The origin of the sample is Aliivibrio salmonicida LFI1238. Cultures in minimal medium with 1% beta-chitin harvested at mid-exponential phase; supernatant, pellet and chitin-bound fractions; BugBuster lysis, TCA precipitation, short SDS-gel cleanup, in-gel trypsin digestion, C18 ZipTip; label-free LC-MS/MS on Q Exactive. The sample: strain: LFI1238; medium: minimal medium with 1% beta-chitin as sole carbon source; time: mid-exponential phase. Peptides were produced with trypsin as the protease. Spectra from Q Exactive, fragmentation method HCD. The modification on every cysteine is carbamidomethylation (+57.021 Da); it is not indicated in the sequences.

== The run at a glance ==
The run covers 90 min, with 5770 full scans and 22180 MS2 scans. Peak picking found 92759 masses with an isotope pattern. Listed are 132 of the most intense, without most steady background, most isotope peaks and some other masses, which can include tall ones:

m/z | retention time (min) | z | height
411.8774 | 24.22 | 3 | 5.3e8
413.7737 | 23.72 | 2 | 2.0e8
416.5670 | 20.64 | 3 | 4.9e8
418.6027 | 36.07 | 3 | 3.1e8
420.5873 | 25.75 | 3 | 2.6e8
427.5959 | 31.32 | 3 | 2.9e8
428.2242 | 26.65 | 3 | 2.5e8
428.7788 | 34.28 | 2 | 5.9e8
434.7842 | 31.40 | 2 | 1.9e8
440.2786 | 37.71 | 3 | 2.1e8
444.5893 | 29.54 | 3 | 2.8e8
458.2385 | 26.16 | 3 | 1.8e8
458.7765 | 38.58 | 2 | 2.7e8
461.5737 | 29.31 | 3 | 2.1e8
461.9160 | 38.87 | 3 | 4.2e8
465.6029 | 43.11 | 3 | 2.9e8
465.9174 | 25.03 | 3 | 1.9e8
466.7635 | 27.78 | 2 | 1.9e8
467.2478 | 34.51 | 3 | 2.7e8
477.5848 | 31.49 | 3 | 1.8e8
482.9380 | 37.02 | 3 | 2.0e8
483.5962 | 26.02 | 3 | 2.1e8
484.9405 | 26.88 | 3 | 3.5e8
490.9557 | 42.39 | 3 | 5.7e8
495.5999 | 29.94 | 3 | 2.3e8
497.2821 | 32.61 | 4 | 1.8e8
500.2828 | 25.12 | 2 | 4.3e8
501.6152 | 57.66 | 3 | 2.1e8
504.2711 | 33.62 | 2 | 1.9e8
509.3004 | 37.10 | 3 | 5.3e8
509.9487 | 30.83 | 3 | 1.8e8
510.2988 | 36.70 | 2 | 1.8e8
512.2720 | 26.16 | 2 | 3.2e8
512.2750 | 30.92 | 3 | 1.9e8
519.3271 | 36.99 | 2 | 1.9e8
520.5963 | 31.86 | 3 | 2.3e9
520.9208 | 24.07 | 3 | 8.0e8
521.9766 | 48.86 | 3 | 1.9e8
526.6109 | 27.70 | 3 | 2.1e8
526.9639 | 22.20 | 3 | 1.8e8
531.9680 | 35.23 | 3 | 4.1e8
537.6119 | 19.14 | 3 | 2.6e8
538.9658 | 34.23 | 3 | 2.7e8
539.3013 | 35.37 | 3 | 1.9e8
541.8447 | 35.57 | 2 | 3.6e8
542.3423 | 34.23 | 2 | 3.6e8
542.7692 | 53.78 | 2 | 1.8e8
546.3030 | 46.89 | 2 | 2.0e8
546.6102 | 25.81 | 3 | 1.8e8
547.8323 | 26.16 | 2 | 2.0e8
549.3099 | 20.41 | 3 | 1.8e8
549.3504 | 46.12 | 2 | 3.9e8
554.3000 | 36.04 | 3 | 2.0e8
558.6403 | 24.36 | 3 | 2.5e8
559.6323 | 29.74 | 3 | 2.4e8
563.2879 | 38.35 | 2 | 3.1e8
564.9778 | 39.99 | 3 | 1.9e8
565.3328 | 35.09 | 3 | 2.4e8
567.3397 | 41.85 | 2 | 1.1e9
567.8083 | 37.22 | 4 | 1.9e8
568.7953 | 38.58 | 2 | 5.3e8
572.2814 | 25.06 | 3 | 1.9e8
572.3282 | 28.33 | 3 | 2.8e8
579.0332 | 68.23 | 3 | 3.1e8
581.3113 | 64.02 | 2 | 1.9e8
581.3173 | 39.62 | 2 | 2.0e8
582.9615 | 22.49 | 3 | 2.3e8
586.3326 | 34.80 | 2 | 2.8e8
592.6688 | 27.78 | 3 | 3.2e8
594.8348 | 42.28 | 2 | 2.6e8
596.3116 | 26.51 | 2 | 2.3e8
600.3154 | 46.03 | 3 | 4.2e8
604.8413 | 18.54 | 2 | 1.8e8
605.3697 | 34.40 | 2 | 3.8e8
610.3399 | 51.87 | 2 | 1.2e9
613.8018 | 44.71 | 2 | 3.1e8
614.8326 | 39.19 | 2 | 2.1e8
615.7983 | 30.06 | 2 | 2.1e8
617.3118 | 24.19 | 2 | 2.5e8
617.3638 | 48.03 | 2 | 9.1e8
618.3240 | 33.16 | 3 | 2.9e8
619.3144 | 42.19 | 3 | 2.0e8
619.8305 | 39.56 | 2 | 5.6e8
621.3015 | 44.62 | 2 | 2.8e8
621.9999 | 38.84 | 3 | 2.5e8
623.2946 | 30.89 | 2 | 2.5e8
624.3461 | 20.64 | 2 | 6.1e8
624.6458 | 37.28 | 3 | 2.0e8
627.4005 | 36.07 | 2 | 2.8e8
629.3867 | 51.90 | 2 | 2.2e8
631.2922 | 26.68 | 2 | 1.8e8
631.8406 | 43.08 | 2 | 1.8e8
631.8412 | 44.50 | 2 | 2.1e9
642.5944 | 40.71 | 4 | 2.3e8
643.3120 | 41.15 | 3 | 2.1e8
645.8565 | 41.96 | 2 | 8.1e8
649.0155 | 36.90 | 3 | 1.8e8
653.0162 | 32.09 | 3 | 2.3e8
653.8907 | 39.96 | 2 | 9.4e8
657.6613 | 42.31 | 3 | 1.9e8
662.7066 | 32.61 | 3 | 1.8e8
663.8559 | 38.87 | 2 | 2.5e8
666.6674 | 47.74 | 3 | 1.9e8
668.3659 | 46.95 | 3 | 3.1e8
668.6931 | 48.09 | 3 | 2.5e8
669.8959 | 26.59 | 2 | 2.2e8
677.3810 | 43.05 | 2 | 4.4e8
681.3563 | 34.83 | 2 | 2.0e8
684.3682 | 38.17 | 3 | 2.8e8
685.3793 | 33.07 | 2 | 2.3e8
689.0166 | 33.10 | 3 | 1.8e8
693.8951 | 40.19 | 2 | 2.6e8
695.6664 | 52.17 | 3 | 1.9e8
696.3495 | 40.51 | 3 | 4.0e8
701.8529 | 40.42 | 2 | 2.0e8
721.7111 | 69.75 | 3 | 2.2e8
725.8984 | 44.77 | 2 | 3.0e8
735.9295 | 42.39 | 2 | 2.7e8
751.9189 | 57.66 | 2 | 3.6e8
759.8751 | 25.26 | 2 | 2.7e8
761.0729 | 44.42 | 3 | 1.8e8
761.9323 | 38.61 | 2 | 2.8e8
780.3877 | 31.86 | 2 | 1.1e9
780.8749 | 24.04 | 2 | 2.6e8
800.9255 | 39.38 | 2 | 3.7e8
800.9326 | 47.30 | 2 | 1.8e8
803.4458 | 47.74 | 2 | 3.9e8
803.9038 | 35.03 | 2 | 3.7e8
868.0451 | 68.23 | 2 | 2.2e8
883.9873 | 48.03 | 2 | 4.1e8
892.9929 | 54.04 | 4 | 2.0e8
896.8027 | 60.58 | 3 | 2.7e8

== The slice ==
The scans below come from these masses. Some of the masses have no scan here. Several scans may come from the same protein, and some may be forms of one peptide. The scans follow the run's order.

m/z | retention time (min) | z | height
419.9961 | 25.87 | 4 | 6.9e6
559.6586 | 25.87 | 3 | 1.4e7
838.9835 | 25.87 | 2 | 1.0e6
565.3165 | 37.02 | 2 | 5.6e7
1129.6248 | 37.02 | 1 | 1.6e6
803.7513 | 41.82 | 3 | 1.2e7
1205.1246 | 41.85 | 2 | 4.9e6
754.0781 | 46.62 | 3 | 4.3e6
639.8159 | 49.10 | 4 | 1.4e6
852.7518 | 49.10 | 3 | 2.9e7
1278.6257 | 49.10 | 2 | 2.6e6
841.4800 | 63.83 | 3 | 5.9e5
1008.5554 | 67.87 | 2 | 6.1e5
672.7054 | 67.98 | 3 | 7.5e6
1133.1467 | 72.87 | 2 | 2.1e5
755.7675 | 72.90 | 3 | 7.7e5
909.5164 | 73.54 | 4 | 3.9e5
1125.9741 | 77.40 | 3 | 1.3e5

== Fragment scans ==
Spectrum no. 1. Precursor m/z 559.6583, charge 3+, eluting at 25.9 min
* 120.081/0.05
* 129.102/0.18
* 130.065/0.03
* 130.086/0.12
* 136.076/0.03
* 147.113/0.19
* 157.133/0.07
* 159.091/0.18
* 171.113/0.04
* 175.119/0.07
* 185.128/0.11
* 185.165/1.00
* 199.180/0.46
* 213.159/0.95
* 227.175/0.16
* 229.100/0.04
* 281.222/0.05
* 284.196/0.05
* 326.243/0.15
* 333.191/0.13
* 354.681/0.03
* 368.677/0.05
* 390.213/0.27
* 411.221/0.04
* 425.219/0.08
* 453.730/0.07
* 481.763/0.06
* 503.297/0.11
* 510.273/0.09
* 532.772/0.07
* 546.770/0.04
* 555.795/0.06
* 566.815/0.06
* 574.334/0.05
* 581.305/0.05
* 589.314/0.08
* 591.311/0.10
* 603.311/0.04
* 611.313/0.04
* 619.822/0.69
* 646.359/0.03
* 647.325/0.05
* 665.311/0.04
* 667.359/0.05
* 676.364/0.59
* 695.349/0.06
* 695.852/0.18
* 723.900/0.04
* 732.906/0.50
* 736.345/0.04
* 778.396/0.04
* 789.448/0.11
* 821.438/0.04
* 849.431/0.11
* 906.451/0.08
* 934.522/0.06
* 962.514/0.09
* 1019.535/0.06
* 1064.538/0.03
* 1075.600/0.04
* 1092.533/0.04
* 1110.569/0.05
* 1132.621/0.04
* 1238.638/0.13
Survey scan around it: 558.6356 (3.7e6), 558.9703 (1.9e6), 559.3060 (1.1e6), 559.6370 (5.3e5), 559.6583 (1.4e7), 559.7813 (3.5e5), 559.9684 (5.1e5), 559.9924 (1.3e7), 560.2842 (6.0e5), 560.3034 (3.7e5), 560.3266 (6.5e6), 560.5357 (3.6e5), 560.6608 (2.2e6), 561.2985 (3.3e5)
Candidate peptides: {"VLIIGAGGREHALGWK": "99%"}
From: Phosphoribosylamine--glycine ligase (purD, B6ENA9)
Marked peaks: {"147.11": "y1", "333.19": "y2", "390.21": "y3", "503.30": "y4", "574.33": "y5", "1110.57": "y10", "555.80": "y10++", "591.31": "y11++", "1238.64": "y12", "619.82": "y12++", "676.36": "y13++", "732.91": "y14++", "789.45": "y15++", "213.16": "b2", "326.24": "b3", "129.10": "y1-H2O", "130.09": "y1-NH3", "611.31": "y12-NH3++", "667.36": "y13-H2O++", "723.90": "y14-H2O++", "185.17": "a2", "157.13": "int. AL-CO", "171.11": "int. IG", "185.13": "int. AL", "199.18": "int. LI-CO", "227.18": "int. LI", "284.20": "int. IIG", "159.09": "imm(W)"}

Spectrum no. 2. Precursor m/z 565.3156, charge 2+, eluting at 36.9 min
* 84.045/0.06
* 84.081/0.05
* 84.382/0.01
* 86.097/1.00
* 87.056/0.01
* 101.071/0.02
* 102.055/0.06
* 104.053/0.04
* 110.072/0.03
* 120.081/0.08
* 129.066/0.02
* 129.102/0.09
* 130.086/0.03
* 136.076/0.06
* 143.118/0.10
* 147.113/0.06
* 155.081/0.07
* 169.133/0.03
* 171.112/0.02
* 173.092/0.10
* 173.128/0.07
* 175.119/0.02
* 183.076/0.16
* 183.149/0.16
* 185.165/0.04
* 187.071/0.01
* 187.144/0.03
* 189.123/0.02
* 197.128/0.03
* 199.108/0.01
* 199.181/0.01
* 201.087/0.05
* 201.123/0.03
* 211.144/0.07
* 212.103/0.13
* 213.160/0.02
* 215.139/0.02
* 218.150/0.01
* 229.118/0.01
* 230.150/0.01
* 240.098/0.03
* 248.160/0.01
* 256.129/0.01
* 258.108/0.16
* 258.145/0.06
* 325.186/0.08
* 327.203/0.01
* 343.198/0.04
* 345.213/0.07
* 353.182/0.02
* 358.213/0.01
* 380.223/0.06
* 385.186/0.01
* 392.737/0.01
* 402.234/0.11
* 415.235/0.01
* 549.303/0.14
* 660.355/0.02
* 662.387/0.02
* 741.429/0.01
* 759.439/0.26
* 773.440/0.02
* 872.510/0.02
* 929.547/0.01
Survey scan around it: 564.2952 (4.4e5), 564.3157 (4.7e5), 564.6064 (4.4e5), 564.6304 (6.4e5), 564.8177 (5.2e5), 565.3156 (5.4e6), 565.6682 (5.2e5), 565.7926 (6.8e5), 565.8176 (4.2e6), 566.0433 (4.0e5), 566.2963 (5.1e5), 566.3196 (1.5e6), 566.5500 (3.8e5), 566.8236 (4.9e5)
Candidate peptides: {"EAGLPIFGPTK": "99%"}
From: Phosphoribosylamine--glycine ligase (purD, B6ENA9)
Marked peaks: {"147.11": "y1", "248.16": "y2", "345.21": "y3", "402.23": "y4", "549.30": "y5", "662.39": "y6", "759.44": "y7", "380.22": "y7++", "929.55": "y9", "201.09": "b2", "258.11": "b3", "129.10": "y1-H2O", "130.09": "y1-NH3", "230.15": "y2-H2O", "327.20": "y3-H2O", "741.43": "y7-H2O", "183.08": "b2-H2O", "240.10": "b3-H2O", "353.18": "b4-H2O", "102.06": "a1", "173.09": "a2", "101.07": "int. AG-CO", "129.07": "int. AG", "143.12": "int. GL-CO", "155.08": "int. GP", "171.11": "int. GL", "183.15": "int. LP-CO", "199.11": "int. PT", "211.14": "int. LP", "256.13": "int. GPT", "358.21": "int. PIF", "415.24": "int. PIFG", "84.05": "imm(E-H2O)", "84.08": "imm(K-NH3)", "86.10": "imm(L/I)", "120.08": "imm(F)"}
Another precursor seems to contribute: SGIVIVDDLAK/2 at m/z 565.33, with y2 218.15, b3 258.15, y6 660.36, y7 773.44, y8 872.51

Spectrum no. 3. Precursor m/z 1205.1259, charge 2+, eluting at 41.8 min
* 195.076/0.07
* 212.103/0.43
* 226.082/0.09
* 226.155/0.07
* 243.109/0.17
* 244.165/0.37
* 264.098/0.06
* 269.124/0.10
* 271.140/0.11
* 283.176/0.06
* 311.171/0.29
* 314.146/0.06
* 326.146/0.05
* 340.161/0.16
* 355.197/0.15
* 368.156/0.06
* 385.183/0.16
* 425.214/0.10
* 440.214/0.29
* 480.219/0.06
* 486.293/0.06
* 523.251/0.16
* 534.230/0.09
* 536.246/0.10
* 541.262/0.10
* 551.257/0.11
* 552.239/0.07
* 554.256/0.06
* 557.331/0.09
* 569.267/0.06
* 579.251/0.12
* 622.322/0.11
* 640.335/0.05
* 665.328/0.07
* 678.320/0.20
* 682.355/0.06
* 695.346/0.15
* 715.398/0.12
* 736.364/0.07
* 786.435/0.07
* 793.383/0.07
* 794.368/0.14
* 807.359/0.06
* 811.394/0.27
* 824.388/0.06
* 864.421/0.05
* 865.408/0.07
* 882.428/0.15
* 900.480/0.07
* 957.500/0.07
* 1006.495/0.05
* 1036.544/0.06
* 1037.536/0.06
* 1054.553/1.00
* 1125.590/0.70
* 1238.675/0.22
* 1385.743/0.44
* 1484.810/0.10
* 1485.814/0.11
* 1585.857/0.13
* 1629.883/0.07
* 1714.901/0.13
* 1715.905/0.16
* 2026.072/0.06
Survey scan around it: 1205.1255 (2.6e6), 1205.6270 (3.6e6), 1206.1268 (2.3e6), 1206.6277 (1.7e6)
Candidate peptides: {"AAQNPNVETVFIAPGNAGTALEPK": "99%"}
From: Phosphoribosylamine--glycine ligase (purD, B6ENA9)
Marked peaks: {"244.17": "y2", "486.29": "y4", "557.33": "y5", "715.40": "y7", "786.44": "y8", "900.48": "y9", "957.50": "y10", "1054.55": "y11", "1125.59": "y12", "1238.68": "y13", "1385.74": "y14", "1484.81": "y15", "1585.86": "y16", "1714.90": "y17", "271.14": "b3", "385.18": "b4", "695.35": "b7", "824.39": "b8", "226.16": "y2-H2O", "355.20": "y3-H2O", "1036.54": "y11-H2O", "1037.54": "y11-NH3", "368.16": "b4-NH3", "579.25": "b6-NH3", "678.32": "b7-NH3", "807.36": "b8-NH3", "1006.50": "b10-H2O", "212.10": "int. NP", "243.11": "int. QN", "269.12": "int. PGN", "311.17": "int. PNV", "314.15": "int. AQN", "326.15": "int. NPN", "340.16": "int. QNP", "425.21": "int. NPNV", "440.21": "int. PNVE", "541.26": "int. PNVET", "1485.81": "y15 iso1", "1715.91": "y17 iso1"}

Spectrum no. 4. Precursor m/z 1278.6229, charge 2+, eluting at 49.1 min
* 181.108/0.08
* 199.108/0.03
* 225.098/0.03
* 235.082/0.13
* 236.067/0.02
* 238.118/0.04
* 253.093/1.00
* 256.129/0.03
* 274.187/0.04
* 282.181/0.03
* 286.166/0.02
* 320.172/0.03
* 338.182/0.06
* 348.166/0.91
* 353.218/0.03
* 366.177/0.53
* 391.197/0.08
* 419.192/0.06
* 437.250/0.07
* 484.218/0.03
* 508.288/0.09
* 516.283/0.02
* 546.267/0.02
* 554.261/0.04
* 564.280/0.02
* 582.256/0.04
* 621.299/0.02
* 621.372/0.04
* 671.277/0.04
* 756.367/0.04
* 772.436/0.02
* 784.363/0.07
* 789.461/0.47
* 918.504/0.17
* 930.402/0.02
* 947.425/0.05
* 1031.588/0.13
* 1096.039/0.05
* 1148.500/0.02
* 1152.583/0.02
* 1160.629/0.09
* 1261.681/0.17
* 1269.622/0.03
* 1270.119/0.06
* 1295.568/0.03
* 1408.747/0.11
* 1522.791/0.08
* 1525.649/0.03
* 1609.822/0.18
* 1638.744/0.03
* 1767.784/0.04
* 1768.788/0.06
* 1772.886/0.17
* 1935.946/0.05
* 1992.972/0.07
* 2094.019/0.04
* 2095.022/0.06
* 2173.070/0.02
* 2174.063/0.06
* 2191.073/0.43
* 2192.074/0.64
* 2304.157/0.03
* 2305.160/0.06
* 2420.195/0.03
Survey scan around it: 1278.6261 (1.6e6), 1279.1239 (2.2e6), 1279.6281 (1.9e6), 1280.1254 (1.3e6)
Candidate peptides: {"HDIPTGYYSNFTEIEPALAYVR": "98%"}
From: Phosphoribosylamine--glycine ligase (purD, B6ENA9)
Marked peaks: {"274.19": "y2", "437.25": "y3", "508.29": "y4", "621.37": "y5", "789.46": "y7", "918.50": "y8", "1031.59": "y9", "1160.63": "y10", "1261.68": "y11", "1408.75": "y12", "1522.79": "y13", "1609.82": "y14", "1772.89": "y15", "1935.95": "y16", "1992.97": "y17", "2094.02": "y18", "2191.07": "y19", "1096.04": "y19++", "2304.16": "y20", "1152.58": "y20++", "253.09": "b2", "366.18": "b3", "564.28": "b5", "621.30": "b6", "784.36": "b7", "947.43": "b8", "1148.50": "b10", "1295.57": "b11", "1525.65": "b13", "1638.74": "b14", "1767.78": "b15", "772.44": "y7-NH3", "2173.07": "y19-H2O", "235.08": "b2-H2O", "348.17": "b3-H2O", "546.27": "b5-H2O", "225.10": "a2", "338.18": "a3", "756.37": "a7", "1269.62": "precursor-H2O++", "1270.12": "precursor-NH3++", "199.11": "int. PT", "238.12": "int. PTG-H2O", "256.13": "int. PTG", "282.18": "int. PAL", "353.22": "int. PALA", "419.19": "int. PTGY", "516.28": "int. PALAY", "582.26": "int. PTGYY", "1768.79": "b15 iso1", "2095.02": "y18 iso1", "2174.06": "y19-H2O iso1", "2192.07": "y19 iso1", "2305.16": "y20 iso1"}

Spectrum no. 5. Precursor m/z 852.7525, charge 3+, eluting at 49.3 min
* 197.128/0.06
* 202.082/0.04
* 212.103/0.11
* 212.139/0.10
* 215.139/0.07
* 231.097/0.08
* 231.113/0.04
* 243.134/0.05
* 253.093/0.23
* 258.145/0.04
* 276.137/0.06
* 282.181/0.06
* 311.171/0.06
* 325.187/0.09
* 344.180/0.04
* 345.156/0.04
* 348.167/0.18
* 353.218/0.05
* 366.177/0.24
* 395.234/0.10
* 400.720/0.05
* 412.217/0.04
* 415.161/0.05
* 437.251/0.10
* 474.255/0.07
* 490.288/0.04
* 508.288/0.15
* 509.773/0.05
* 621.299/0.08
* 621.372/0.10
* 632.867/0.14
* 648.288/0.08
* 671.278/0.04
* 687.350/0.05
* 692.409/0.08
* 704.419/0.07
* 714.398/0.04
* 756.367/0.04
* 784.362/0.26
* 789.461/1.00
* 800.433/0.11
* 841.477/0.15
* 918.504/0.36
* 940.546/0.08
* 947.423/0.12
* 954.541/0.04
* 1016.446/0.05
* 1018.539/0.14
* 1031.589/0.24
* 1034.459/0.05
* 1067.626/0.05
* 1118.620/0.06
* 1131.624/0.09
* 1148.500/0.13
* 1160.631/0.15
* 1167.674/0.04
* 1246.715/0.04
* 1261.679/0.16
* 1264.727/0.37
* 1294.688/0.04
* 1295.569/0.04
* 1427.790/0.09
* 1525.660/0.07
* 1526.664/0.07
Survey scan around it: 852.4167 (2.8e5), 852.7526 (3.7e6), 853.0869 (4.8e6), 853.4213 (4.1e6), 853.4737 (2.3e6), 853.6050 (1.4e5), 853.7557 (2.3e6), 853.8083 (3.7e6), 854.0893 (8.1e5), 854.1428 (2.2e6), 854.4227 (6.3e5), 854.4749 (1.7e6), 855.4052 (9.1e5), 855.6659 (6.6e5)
Same neutral mass as scan 4, in a different charge state and at about the same time. The peaks in common include scan 4's y3, y4, y5, y7, y8, y9, y10 and y11.
Candidate peptides: {"HDIPTGYYSNFTEIEPALAYVR": "99%"}
From: Phosphoribosylamine--glycine ligase (purD, B6ENA9)
Marked peaks: {"437.25": "y3", "508.29": "y4", "621.37": "y5", "692.41": "y6", "789.46": "y7", "395.23": "y7++", "918.50": "y8", "1031.59": "y9", "1160.63": "y10", "1261.68": "y11", "253.09": "b2", "366.18": "b3", "621.30": "b6", "784.36": "b7", "947.42": "b8", "1034.46": "b9", "1148.50": "b10", "1295.57": "b11", "648.29": "b11++", "1525.66": "b13", "348.17": "b3-H2O", "1016.45": "b9-H2O", "756.37": "a7", "202.08": "int. SN", "215.14": "int. EI-CO", "231.10": "int. TE", "243.13": "int. EI", "282.18": "int. PAL", "344.18": "int. TEI", "353.22": "int. PALA", "1526.66": "b13 iso1"}
Another precursor seems to contribute: KM(ox)PVNTLFALYPNLVHTLTLEK/3 at m/z 853.47, with b2 276.14, y4 490.29, b6 687.35, y6 704.42, b7 800.43, y7 841.48, y8 940.55, b9 1018.54, b10 1131.62, y10 1167.67, y11 1264.73, b11 1294.69, y12 1427.79

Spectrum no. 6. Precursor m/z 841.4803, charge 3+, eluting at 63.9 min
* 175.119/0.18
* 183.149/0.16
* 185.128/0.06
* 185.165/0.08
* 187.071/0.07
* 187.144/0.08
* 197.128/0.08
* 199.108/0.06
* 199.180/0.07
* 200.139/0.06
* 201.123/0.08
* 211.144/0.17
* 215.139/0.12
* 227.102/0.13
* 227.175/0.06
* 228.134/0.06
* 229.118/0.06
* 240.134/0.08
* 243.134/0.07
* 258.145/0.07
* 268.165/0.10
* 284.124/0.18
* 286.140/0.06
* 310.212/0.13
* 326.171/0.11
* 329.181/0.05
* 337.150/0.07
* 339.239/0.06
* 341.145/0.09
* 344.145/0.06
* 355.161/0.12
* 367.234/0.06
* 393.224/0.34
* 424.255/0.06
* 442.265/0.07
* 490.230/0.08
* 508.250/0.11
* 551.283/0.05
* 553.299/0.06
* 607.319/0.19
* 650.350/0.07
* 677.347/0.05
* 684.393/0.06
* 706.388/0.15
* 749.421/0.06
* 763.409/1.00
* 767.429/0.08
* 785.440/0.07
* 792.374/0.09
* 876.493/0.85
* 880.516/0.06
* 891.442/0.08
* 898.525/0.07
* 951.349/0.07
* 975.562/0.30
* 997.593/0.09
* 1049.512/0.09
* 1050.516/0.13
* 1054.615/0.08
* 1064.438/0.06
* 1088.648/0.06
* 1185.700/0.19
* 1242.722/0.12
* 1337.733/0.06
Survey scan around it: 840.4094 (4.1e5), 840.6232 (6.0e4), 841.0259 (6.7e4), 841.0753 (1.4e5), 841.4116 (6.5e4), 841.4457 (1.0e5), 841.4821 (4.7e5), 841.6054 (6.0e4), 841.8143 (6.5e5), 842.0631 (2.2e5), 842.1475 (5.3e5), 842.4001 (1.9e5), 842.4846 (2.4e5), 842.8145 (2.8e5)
Candidate peptides: {"EKAIELTIVGPEGPLVIGVVDAFR": "99%"}
From: Phosphoribosylamine--glycine ligase (purD, B6ENA9)
Marked peaks: {"175.12": "y1", "393.22": "y3", "508.25": "y4", "607.32": "y5", "706.39": "y6", "763.41": "y7", "876.49": "y8", "975.56": "y9", "1088.65": "y10", "1185.70": "y11", "1242.72": "y12", "258.15": "b2", "329.18": "b3", "442.27": "b4", "684.39": "b6", "785.44": "b7", "898.53": "b8", "997.59": "b9", "1054.62": "b10", "1337.73": "b13", "880.52": "b17++", "240.13": "b2-H2O", "424.26": "b4-H2O", "553.30": "b5-H2O", "767.43": "b7-H2O", "183.15": "int. PL-CO", "185.13": "int. AI", "187.07": "int. EG", "187.14": "int. LT-CO", "197.13": "int. LT-H2O", "199.11": "int. PE-CO", "200.14": "int. KA", "211.14": "int. PL", "215.14": "int. LT", "227.10": "int. PE", "243.13": "int. IE", "268.17": "int. GPL", "284.12": "int. GPE", "286.14": "int. VDA", "310.21": "int. PLV", "341.15": "int. GPEG", "367.23": "int. IVGP"}

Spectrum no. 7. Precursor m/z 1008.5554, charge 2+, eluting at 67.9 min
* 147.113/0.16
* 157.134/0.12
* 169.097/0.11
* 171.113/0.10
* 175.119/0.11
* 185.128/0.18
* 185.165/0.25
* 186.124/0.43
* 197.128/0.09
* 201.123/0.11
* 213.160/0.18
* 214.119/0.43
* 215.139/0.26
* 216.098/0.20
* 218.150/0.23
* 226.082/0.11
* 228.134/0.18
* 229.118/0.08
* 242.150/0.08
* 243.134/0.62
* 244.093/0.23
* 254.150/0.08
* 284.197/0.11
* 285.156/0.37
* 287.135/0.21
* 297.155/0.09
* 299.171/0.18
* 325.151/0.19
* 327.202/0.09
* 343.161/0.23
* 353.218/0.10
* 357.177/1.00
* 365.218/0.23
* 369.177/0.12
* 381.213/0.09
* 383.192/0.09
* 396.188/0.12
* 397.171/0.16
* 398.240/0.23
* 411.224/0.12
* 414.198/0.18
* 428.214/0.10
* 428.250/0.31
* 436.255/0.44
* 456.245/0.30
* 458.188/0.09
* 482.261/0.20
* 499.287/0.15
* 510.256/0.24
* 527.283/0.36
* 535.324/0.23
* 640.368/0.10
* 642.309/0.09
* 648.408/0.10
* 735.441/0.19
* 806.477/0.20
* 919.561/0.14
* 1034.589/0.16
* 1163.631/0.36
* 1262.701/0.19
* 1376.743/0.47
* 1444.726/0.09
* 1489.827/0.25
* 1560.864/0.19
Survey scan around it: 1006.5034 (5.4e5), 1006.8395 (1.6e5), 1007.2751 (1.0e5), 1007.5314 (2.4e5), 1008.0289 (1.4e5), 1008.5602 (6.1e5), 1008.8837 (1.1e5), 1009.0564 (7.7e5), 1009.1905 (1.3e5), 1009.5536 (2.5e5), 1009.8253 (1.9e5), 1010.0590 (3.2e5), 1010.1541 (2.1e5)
Candidate peptides: {"LENVAINVEDIASLVAFAK": "99%"}
From: Phosphoribosylamine--glycine ligase (purD, B6ENA9)
Marked peaks: {"147.11": "y1", "218.15": "y2", "365.22": "y3", "436.26": "y4", "535.32": "y5", "648.41": "y6", "735.44": "y7", "806.48": "y8", "919.56": "y9", "1034.59": "y10", "1163.63": "y11", "1262.70": "y12", "1376.74": "y13", "1489.83": "y14", "1560.86": "y15", "243.13": "b2", "357.18": "b3", "456.25": "b4", "527.28": "b5", "640.37": "b6", "201.12": "y2-NH3", "510.26": "b5-NH3", "215.14": "a2", "428.25": "a4", "499.29": "a5", "157.13": "int. AI-CO", "171.11": "int. VA", "185.13": "int. AI", "185.17": "int. LV-CO", "186.12": "int. NV-CO", "213.16": "int. LV", "214.12": "int. NV", "216.10": "int. EN-CO", "226.08": "int. EN-H2O", "228.13": "int. IN", "229.12": "int. VE", "244.09": "int. EN", "284.20": "int. VAI", "285.16": "int. NVA", "299.17": "int. AIN", "325.15": "int. ENV-H2O", "327.20": "int. INV", "343.16": "int. ENV", "398.24": "int. NVAI", "414.20": "int. ENVA", "458.19": "int. NVED"}

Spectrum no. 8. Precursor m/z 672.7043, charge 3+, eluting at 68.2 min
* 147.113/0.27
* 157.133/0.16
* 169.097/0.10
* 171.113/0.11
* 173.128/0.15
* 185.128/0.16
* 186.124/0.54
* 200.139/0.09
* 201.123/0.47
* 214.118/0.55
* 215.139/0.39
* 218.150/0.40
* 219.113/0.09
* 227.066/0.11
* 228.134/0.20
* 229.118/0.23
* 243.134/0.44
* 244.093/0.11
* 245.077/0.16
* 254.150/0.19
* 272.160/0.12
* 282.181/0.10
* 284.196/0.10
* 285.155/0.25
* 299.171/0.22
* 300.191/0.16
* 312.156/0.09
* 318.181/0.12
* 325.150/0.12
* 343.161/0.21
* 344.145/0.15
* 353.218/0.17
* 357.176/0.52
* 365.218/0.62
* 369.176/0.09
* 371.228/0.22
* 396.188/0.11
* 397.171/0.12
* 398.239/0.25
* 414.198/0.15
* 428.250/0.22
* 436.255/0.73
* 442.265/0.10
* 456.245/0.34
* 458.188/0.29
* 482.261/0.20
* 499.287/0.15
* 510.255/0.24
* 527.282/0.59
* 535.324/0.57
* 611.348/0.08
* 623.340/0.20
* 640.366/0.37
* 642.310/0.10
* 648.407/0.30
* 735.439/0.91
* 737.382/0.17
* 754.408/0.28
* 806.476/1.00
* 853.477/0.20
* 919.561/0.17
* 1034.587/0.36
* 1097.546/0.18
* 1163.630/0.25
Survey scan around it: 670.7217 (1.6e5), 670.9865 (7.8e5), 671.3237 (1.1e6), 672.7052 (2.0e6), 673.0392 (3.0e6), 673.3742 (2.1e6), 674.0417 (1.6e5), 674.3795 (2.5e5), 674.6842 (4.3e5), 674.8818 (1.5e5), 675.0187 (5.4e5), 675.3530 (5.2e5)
The same neutral mass as scan 7, in a different charge state and at about the same time. Recurring here: scan 7's y4, y5, y6, y7, y8, y9, y10 and y11.
Candidate peptides: {"LENVAINVEDIASLVAFAK": "99%"}
From: Phosphoribosylamine--glycine ligase (purD, B6ENA9)
Marked peaks: {"147.11": "y1", "218.15": "y2", "365.22": "y3", "436.26": "y4", "535.32": "y5", "648.41": "y6", "735.44": "y7", "806.48": "y8", "919.56": "y9", "1034.59": "y10", "1163.63": "y11", "243.13": "b2", "357.18": "b3", "456.25": "b4", "527.28": "b5", "640.37": "b6", "754.41": "b7", "853.48": "b8", "1097.55": "b10", "200.14": "y2-H2O", "201.12": "y2-NH3", "510.26": "b5-NH3", "623.34": "b6-NH3", "737.38": "b7-NH3", "215.14": "a2", "428.25": "a4", "499.29": "a5", "157.13": "int. AI-CO", "171.11": "int. VA", "185.13": "int. AI", "186.12": "int. NV-CO", "214.12": "int. NV", "219.11": "int. AF", "227.07": "int. ED-H2O", "228.13": "int. IN", "229.12": "int. VE", "244.09": "int. EN", "245.08": "int. ED", "254.15": "int. IAS-H2O", "272.16": "int. IAS", "282.18": "int. SLV-H2O", "284.20": "int. VAI", "285.16": "int. NVA", "299.17": "int. AIN", "300.19": "int. SLV", "318.18": "int. VAF", "325.15": "int. ENV-H2O", "343.16": "int. ENV", "344.15": "int. VED", "371.23": "int. ASLV", "398.24": "int. NVAI", "414.20": "int. ENVA", "458.19": "int. NVED"}

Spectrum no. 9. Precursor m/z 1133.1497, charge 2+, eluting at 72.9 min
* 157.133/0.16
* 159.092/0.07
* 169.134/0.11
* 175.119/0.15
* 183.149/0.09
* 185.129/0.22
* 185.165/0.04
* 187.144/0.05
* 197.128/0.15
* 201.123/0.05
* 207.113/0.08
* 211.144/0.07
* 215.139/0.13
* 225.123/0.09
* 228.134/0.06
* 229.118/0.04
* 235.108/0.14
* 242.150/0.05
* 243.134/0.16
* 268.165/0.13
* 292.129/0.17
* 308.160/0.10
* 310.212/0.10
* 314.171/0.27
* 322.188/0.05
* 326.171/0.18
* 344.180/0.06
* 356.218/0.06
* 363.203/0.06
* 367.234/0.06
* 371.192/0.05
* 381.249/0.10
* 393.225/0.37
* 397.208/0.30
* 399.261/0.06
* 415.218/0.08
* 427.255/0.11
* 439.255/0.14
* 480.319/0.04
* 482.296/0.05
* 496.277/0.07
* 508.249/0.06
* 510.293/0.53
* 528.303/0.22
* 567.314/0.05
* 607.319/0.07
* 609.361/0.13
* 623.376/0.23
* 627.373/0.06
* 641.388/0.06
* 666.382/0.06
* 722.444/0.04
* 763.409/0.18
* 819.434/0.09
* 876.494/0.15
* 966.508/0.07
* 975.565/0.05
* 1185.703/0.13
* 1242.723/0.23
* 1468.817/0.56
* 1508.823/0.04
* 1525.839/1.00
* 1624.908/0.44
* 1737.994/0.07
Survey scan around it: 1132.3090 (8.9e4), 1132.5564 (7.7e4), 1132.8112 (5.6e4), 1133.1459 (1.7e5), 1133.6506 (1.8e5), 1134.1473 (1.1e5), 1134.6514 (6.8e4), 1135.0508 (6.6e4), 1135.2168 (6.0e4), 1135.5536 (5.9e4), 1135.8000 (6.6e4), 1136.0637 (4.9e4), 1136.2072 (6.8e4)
Relative to scan 6, the neutral mass is about 257.13 Da lighter. Shared peaks include scan 6's y3, y4, y5, y7, y8, y9, y11 and y12. Moved by the same mass: scan 6's b4 to 185.13 (b2 here), b6 to 427.26 (b4 here), b7 to 528.30 (b5 here), b8 to 641.39 (b6 here).
Candidate peptides: {"AIELTIVGPEGPLVIGVVDAFR": "99%"}
From: Phosphoribosylamine--glycine ligase (purD, B6ENA9)
Marked peaks: {"175.12": "y1", "322.19": "y2", "393.23": "y3", "508.25": "y4", "607.32": "y5", "763.41": "y7", "876.49": "y8", "975.57": "y9", "1185.70": "y11", "1242.72": "y12", "1468.82": "y14", "1525.84": "y15", "1624.91": "y16", "1737.99": "y17", "185.13": "b2", "314.17": "b3", "427.26": "b4", "528.30": "b5", "641.39": "b6", "1508.82": "y15-NH3", "510.29": "b5-H2O", "623.38": "b6-H2O", "722.44": "b7-H2O", "157.13": "a2", "399.26": "a4", "183.15": "int. PL-CO", "187.14": "int. LT-CO", "197.13": "int. LT-H2O", "211.14": "int. PL", "215.14": "int. LT", "225.12": "int. IE-H2O", "243.13": "int. IE", "268.17": "int. GPL", "310.21": "int. PLV", "326.17": "int. ELT-H2O", "344.18": "int. ELT", "356.22": "int. IEL", "367.23": "int. IVGP", "371.19": "int. GVVD", "397.21": "int. EGPL", "480.32": "int. PLVIG"}

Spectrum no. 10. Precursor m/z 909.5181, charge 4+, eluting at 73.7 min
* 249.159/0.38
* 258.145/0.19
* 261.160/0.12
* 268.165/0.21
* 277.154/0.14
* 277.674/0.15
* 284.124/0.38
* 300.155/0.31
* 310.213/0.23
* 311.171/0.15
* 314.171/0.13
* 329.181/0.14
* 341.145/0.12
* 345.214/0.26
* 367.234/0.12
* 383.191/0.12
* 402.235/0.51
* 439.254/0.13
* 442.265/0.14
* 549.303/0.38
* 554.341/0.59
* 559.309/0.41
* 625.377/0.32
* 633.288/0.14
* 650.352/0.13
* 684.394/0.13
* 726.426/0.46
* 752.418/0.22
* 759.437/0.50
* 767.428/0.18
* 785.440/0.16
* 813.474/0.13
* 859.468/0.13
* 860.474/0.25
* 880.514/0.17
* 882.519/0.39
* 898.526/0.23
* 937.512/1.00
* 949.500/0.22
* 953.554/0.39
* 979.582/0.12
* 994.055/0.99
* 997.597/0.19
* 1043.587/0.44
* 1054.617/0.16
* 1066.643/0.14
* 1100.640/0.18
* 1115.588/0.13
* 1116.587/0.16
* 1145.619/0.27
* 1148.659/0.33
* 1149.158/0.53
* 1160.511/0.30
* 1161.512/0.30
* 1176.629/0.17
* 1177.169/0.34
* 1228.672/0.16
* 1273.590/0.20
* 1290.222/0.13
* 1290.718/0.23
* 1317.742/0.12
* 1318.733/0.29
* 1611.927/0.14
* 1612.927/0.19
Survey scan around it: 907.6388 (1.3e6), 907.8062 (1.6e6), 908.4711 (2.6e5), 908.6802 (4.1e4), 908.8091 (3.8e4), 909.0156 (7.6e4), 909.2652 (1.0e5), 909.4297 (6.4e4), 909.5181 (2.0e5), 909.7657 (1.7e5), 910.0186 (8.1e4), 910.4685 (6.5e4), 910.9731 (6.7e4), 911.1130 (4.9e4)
Candidate peptides: {"EKAIELTIVGPEGPLVIGVVDAFREAGLPIFGPTK at M+2": "99%"}
From: Phosphoribosylamine--glycine ligase (purD, B6ENA9)
Marked peaks: {"345.21": "y3", "402.24": "y4", "549.30": "y5", "759.44": "y7", "752.42": "y14++", "859.47": "y16++", "937.51": "y18++", "994.06": "y19++", "1043.59": "y20++", "1148.66": "y22++", "1177.17": "y23++", "1290.22": "y25++", "860.47": "y25+++", "1318.73": "y26++", "258.15": "b2", "329.18": "b3", "442.27": "b4", "684.39": "b6", "785.44": "b7", "898.53": "b8", "997.60": "b9", "1054.62": "b10", "880.51": "b17++", "311.17": "b3-H2O", "277.15": "b5-H2O++", "767.43": "b7-H2O", "979.58": "b9-H2O", "261.16": "int. IF", "268.17": "int. GPL", "284.12": "int. GPE", "310.21": "int. PLV", "314.17": "int. AIE", "341.15": "int. GPEG", "367.23": "int. IVGP", "383.19": "int. VGPE", "1149.16": "y22++ iso1", "1290.72": "y25++ iso1"}

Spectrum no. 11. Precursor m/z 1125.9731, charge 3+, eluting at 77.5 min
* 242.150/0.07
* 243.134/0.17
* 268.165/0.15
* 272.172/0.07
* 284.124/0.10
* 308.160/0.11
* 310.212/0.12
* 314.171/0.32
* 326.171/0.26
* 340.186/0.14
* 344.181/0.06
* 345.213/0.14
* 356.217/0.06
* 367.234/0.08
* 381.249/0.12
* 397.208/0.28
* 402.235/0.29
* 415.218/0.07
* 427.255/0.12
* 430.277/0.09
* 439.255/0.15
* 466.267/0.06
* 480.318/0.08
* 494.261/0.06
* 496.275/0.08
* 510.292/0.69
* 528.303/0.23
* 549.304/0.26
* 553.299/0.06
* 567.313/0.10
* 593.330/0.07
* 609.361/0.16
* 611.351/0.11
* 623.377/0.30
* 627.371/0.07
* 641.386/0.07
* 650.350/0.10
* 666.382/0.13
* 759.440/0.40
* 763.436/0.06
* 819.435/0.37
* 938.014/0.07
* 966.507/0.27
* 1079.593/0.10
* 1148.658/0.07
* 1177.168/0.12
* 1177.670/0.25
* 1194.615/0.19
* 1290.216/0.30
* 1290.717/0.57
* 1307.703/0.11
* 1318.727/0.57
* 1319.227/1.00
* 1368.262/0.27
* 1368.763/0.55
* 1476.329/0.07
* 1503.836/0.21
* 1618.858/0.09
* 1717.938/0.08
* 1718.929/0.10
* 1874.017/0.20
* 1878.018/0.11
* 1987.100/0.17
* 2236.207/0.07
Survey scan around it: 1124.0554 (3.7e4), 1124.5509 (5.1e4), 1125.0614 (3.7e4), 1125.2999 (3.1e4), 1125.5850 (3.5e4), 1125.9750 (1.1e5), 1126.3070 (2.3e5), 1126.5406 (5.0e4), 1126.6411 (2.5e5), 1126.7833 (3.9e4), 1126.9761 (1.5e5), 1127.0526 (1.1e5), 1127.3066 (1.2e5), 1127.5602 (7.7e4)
Compared with scan 9, the neutral mass is about 1110.61 Da heavier. The peaks in common include that scan's b3, b4, b5 and b6. Shifted by that mass: that scan's y3 to 1503.84 (y14 here), y4 to 1618.86 (y15 here), y5 to 1717.94 (y16 here), y7 to 1874.02 (y18 here), y8 to 1987.10 (y19 here).
Candidate peptides: {"AIELTIVGPEGPLVIGVVDAFREAGLPIFGPTK": "99%"}
From: Phosphoribosylamine--glycine ligase (purD, B6ENA9)
Marked peaks: {"345.21": "y3", "402.24": "y4", "549.30": "y5", "759.44": "y7", "1503.84": "y14", "1618.86": "y15", "1717.94": "y16", "1874.02": "y18", "1987.10": "y19", "1148.66": "y22++", "1177.17": "y23++", "1290.22": "y25++", "1318.73": "y26++", "1368.26": "y27++", "314.17": "b3", "427.26": "b4", "528.30": "b5", "641.39": "b6", "510.29": "b5-H2O", "623.38": "b6-H2O", "242.15": "int. AGL", "243.13": "int. IE", "268.17": "int. GPL", "284.12": "int. GPE", "310.21": "int. PLV", "326.17": "int. ELT-H2O", "344.18": "int. ELT", "356.22": "int. IEL", "367.23": "int. IVGP", "381.25": "int. GLPI", "397.21": "int. EGPL", "480.32": "int. PLVIG", "494.26": "int. PEGPL", "593.33": "int. PEGPLV", "1177.67": "y23++ iso1", "1290.72": "y25++ iso1", "1319.23": "y26++ iso1", "1368.76": "y27++ iso1", "1718.93": "y16 iso1"}
Another precursor seems to contribute: IAPIFYNTM(ox)EDSGALPIELNVQDMNMGDVIDIFPYEGVVR/4 at m/z 1126.30, with y4 430.28, b7 819.44, y8 966.51, y9 1079.59, y10 1194.62, y11 1307.70

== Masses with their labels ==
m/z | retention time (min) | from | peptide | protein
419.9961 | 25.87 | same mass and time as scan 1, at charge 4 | VLIIGAGGREHALGWK | purD
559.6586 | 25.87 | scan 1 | VLIIGAGGREHALGWK | purD
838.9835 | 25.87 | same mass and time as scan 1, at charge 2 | VLIIGAGGREHALGWK | purD
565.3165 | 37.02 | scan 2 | EAGLPIFGPTK | purD
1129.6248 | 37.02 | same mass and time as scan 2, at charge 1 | EAGLPIFGPTK | purD
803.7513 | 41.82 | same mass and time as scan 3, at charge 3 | AAQNPNVETVFIAPGNAGTALEPK | purD
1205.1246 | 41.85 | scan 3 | AAQNPNVETVFIAPGNAGTALEPK | purD
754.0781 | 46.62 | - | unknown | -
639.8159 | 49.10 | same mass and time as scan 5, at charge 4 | HDIPTGYYSNFTEIEPALAYVR | purD
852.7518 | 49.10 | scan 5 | HDIPTGYYSNFTEIEPALAYVR | purD
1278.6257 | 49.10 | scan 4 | HDIPTGYYSNFTEIEPALAYVR | purD
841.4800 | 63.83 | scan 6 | EKAIELTIVGPEGPLVIGVVDAFR | purD
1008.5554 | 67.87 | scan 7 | LENVAINVEDIASLVAFAK | purD
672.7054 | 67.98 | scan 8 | LENVAINVEDIASLVAFAK | purD
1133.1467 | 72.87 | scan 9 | AIELTIVGPEGPLVIGVVDAFR | purD
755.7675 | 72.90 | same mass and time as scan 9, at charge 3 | AIELTIVGPEGPLVIGVVDAFR | purD
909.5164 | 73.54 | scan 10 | EKAIELTIVGPEGPLVIGVVDAFREAGLPIFGPTK at M+2 | purD
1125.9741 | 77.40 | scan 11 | AIELTIVGPEGPLVIGVVDAFREAGLPIFGPTK | purD

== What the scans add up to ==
- Scans 1, 2, 3, 4, 5, 6, 7, 8, 9, 10 and 11: 9 peptides of Phosphoribosylamine--glycine ligase (purD, B6ENA9). These scans cover residues 3-96 and 115-136 of its 430 residues.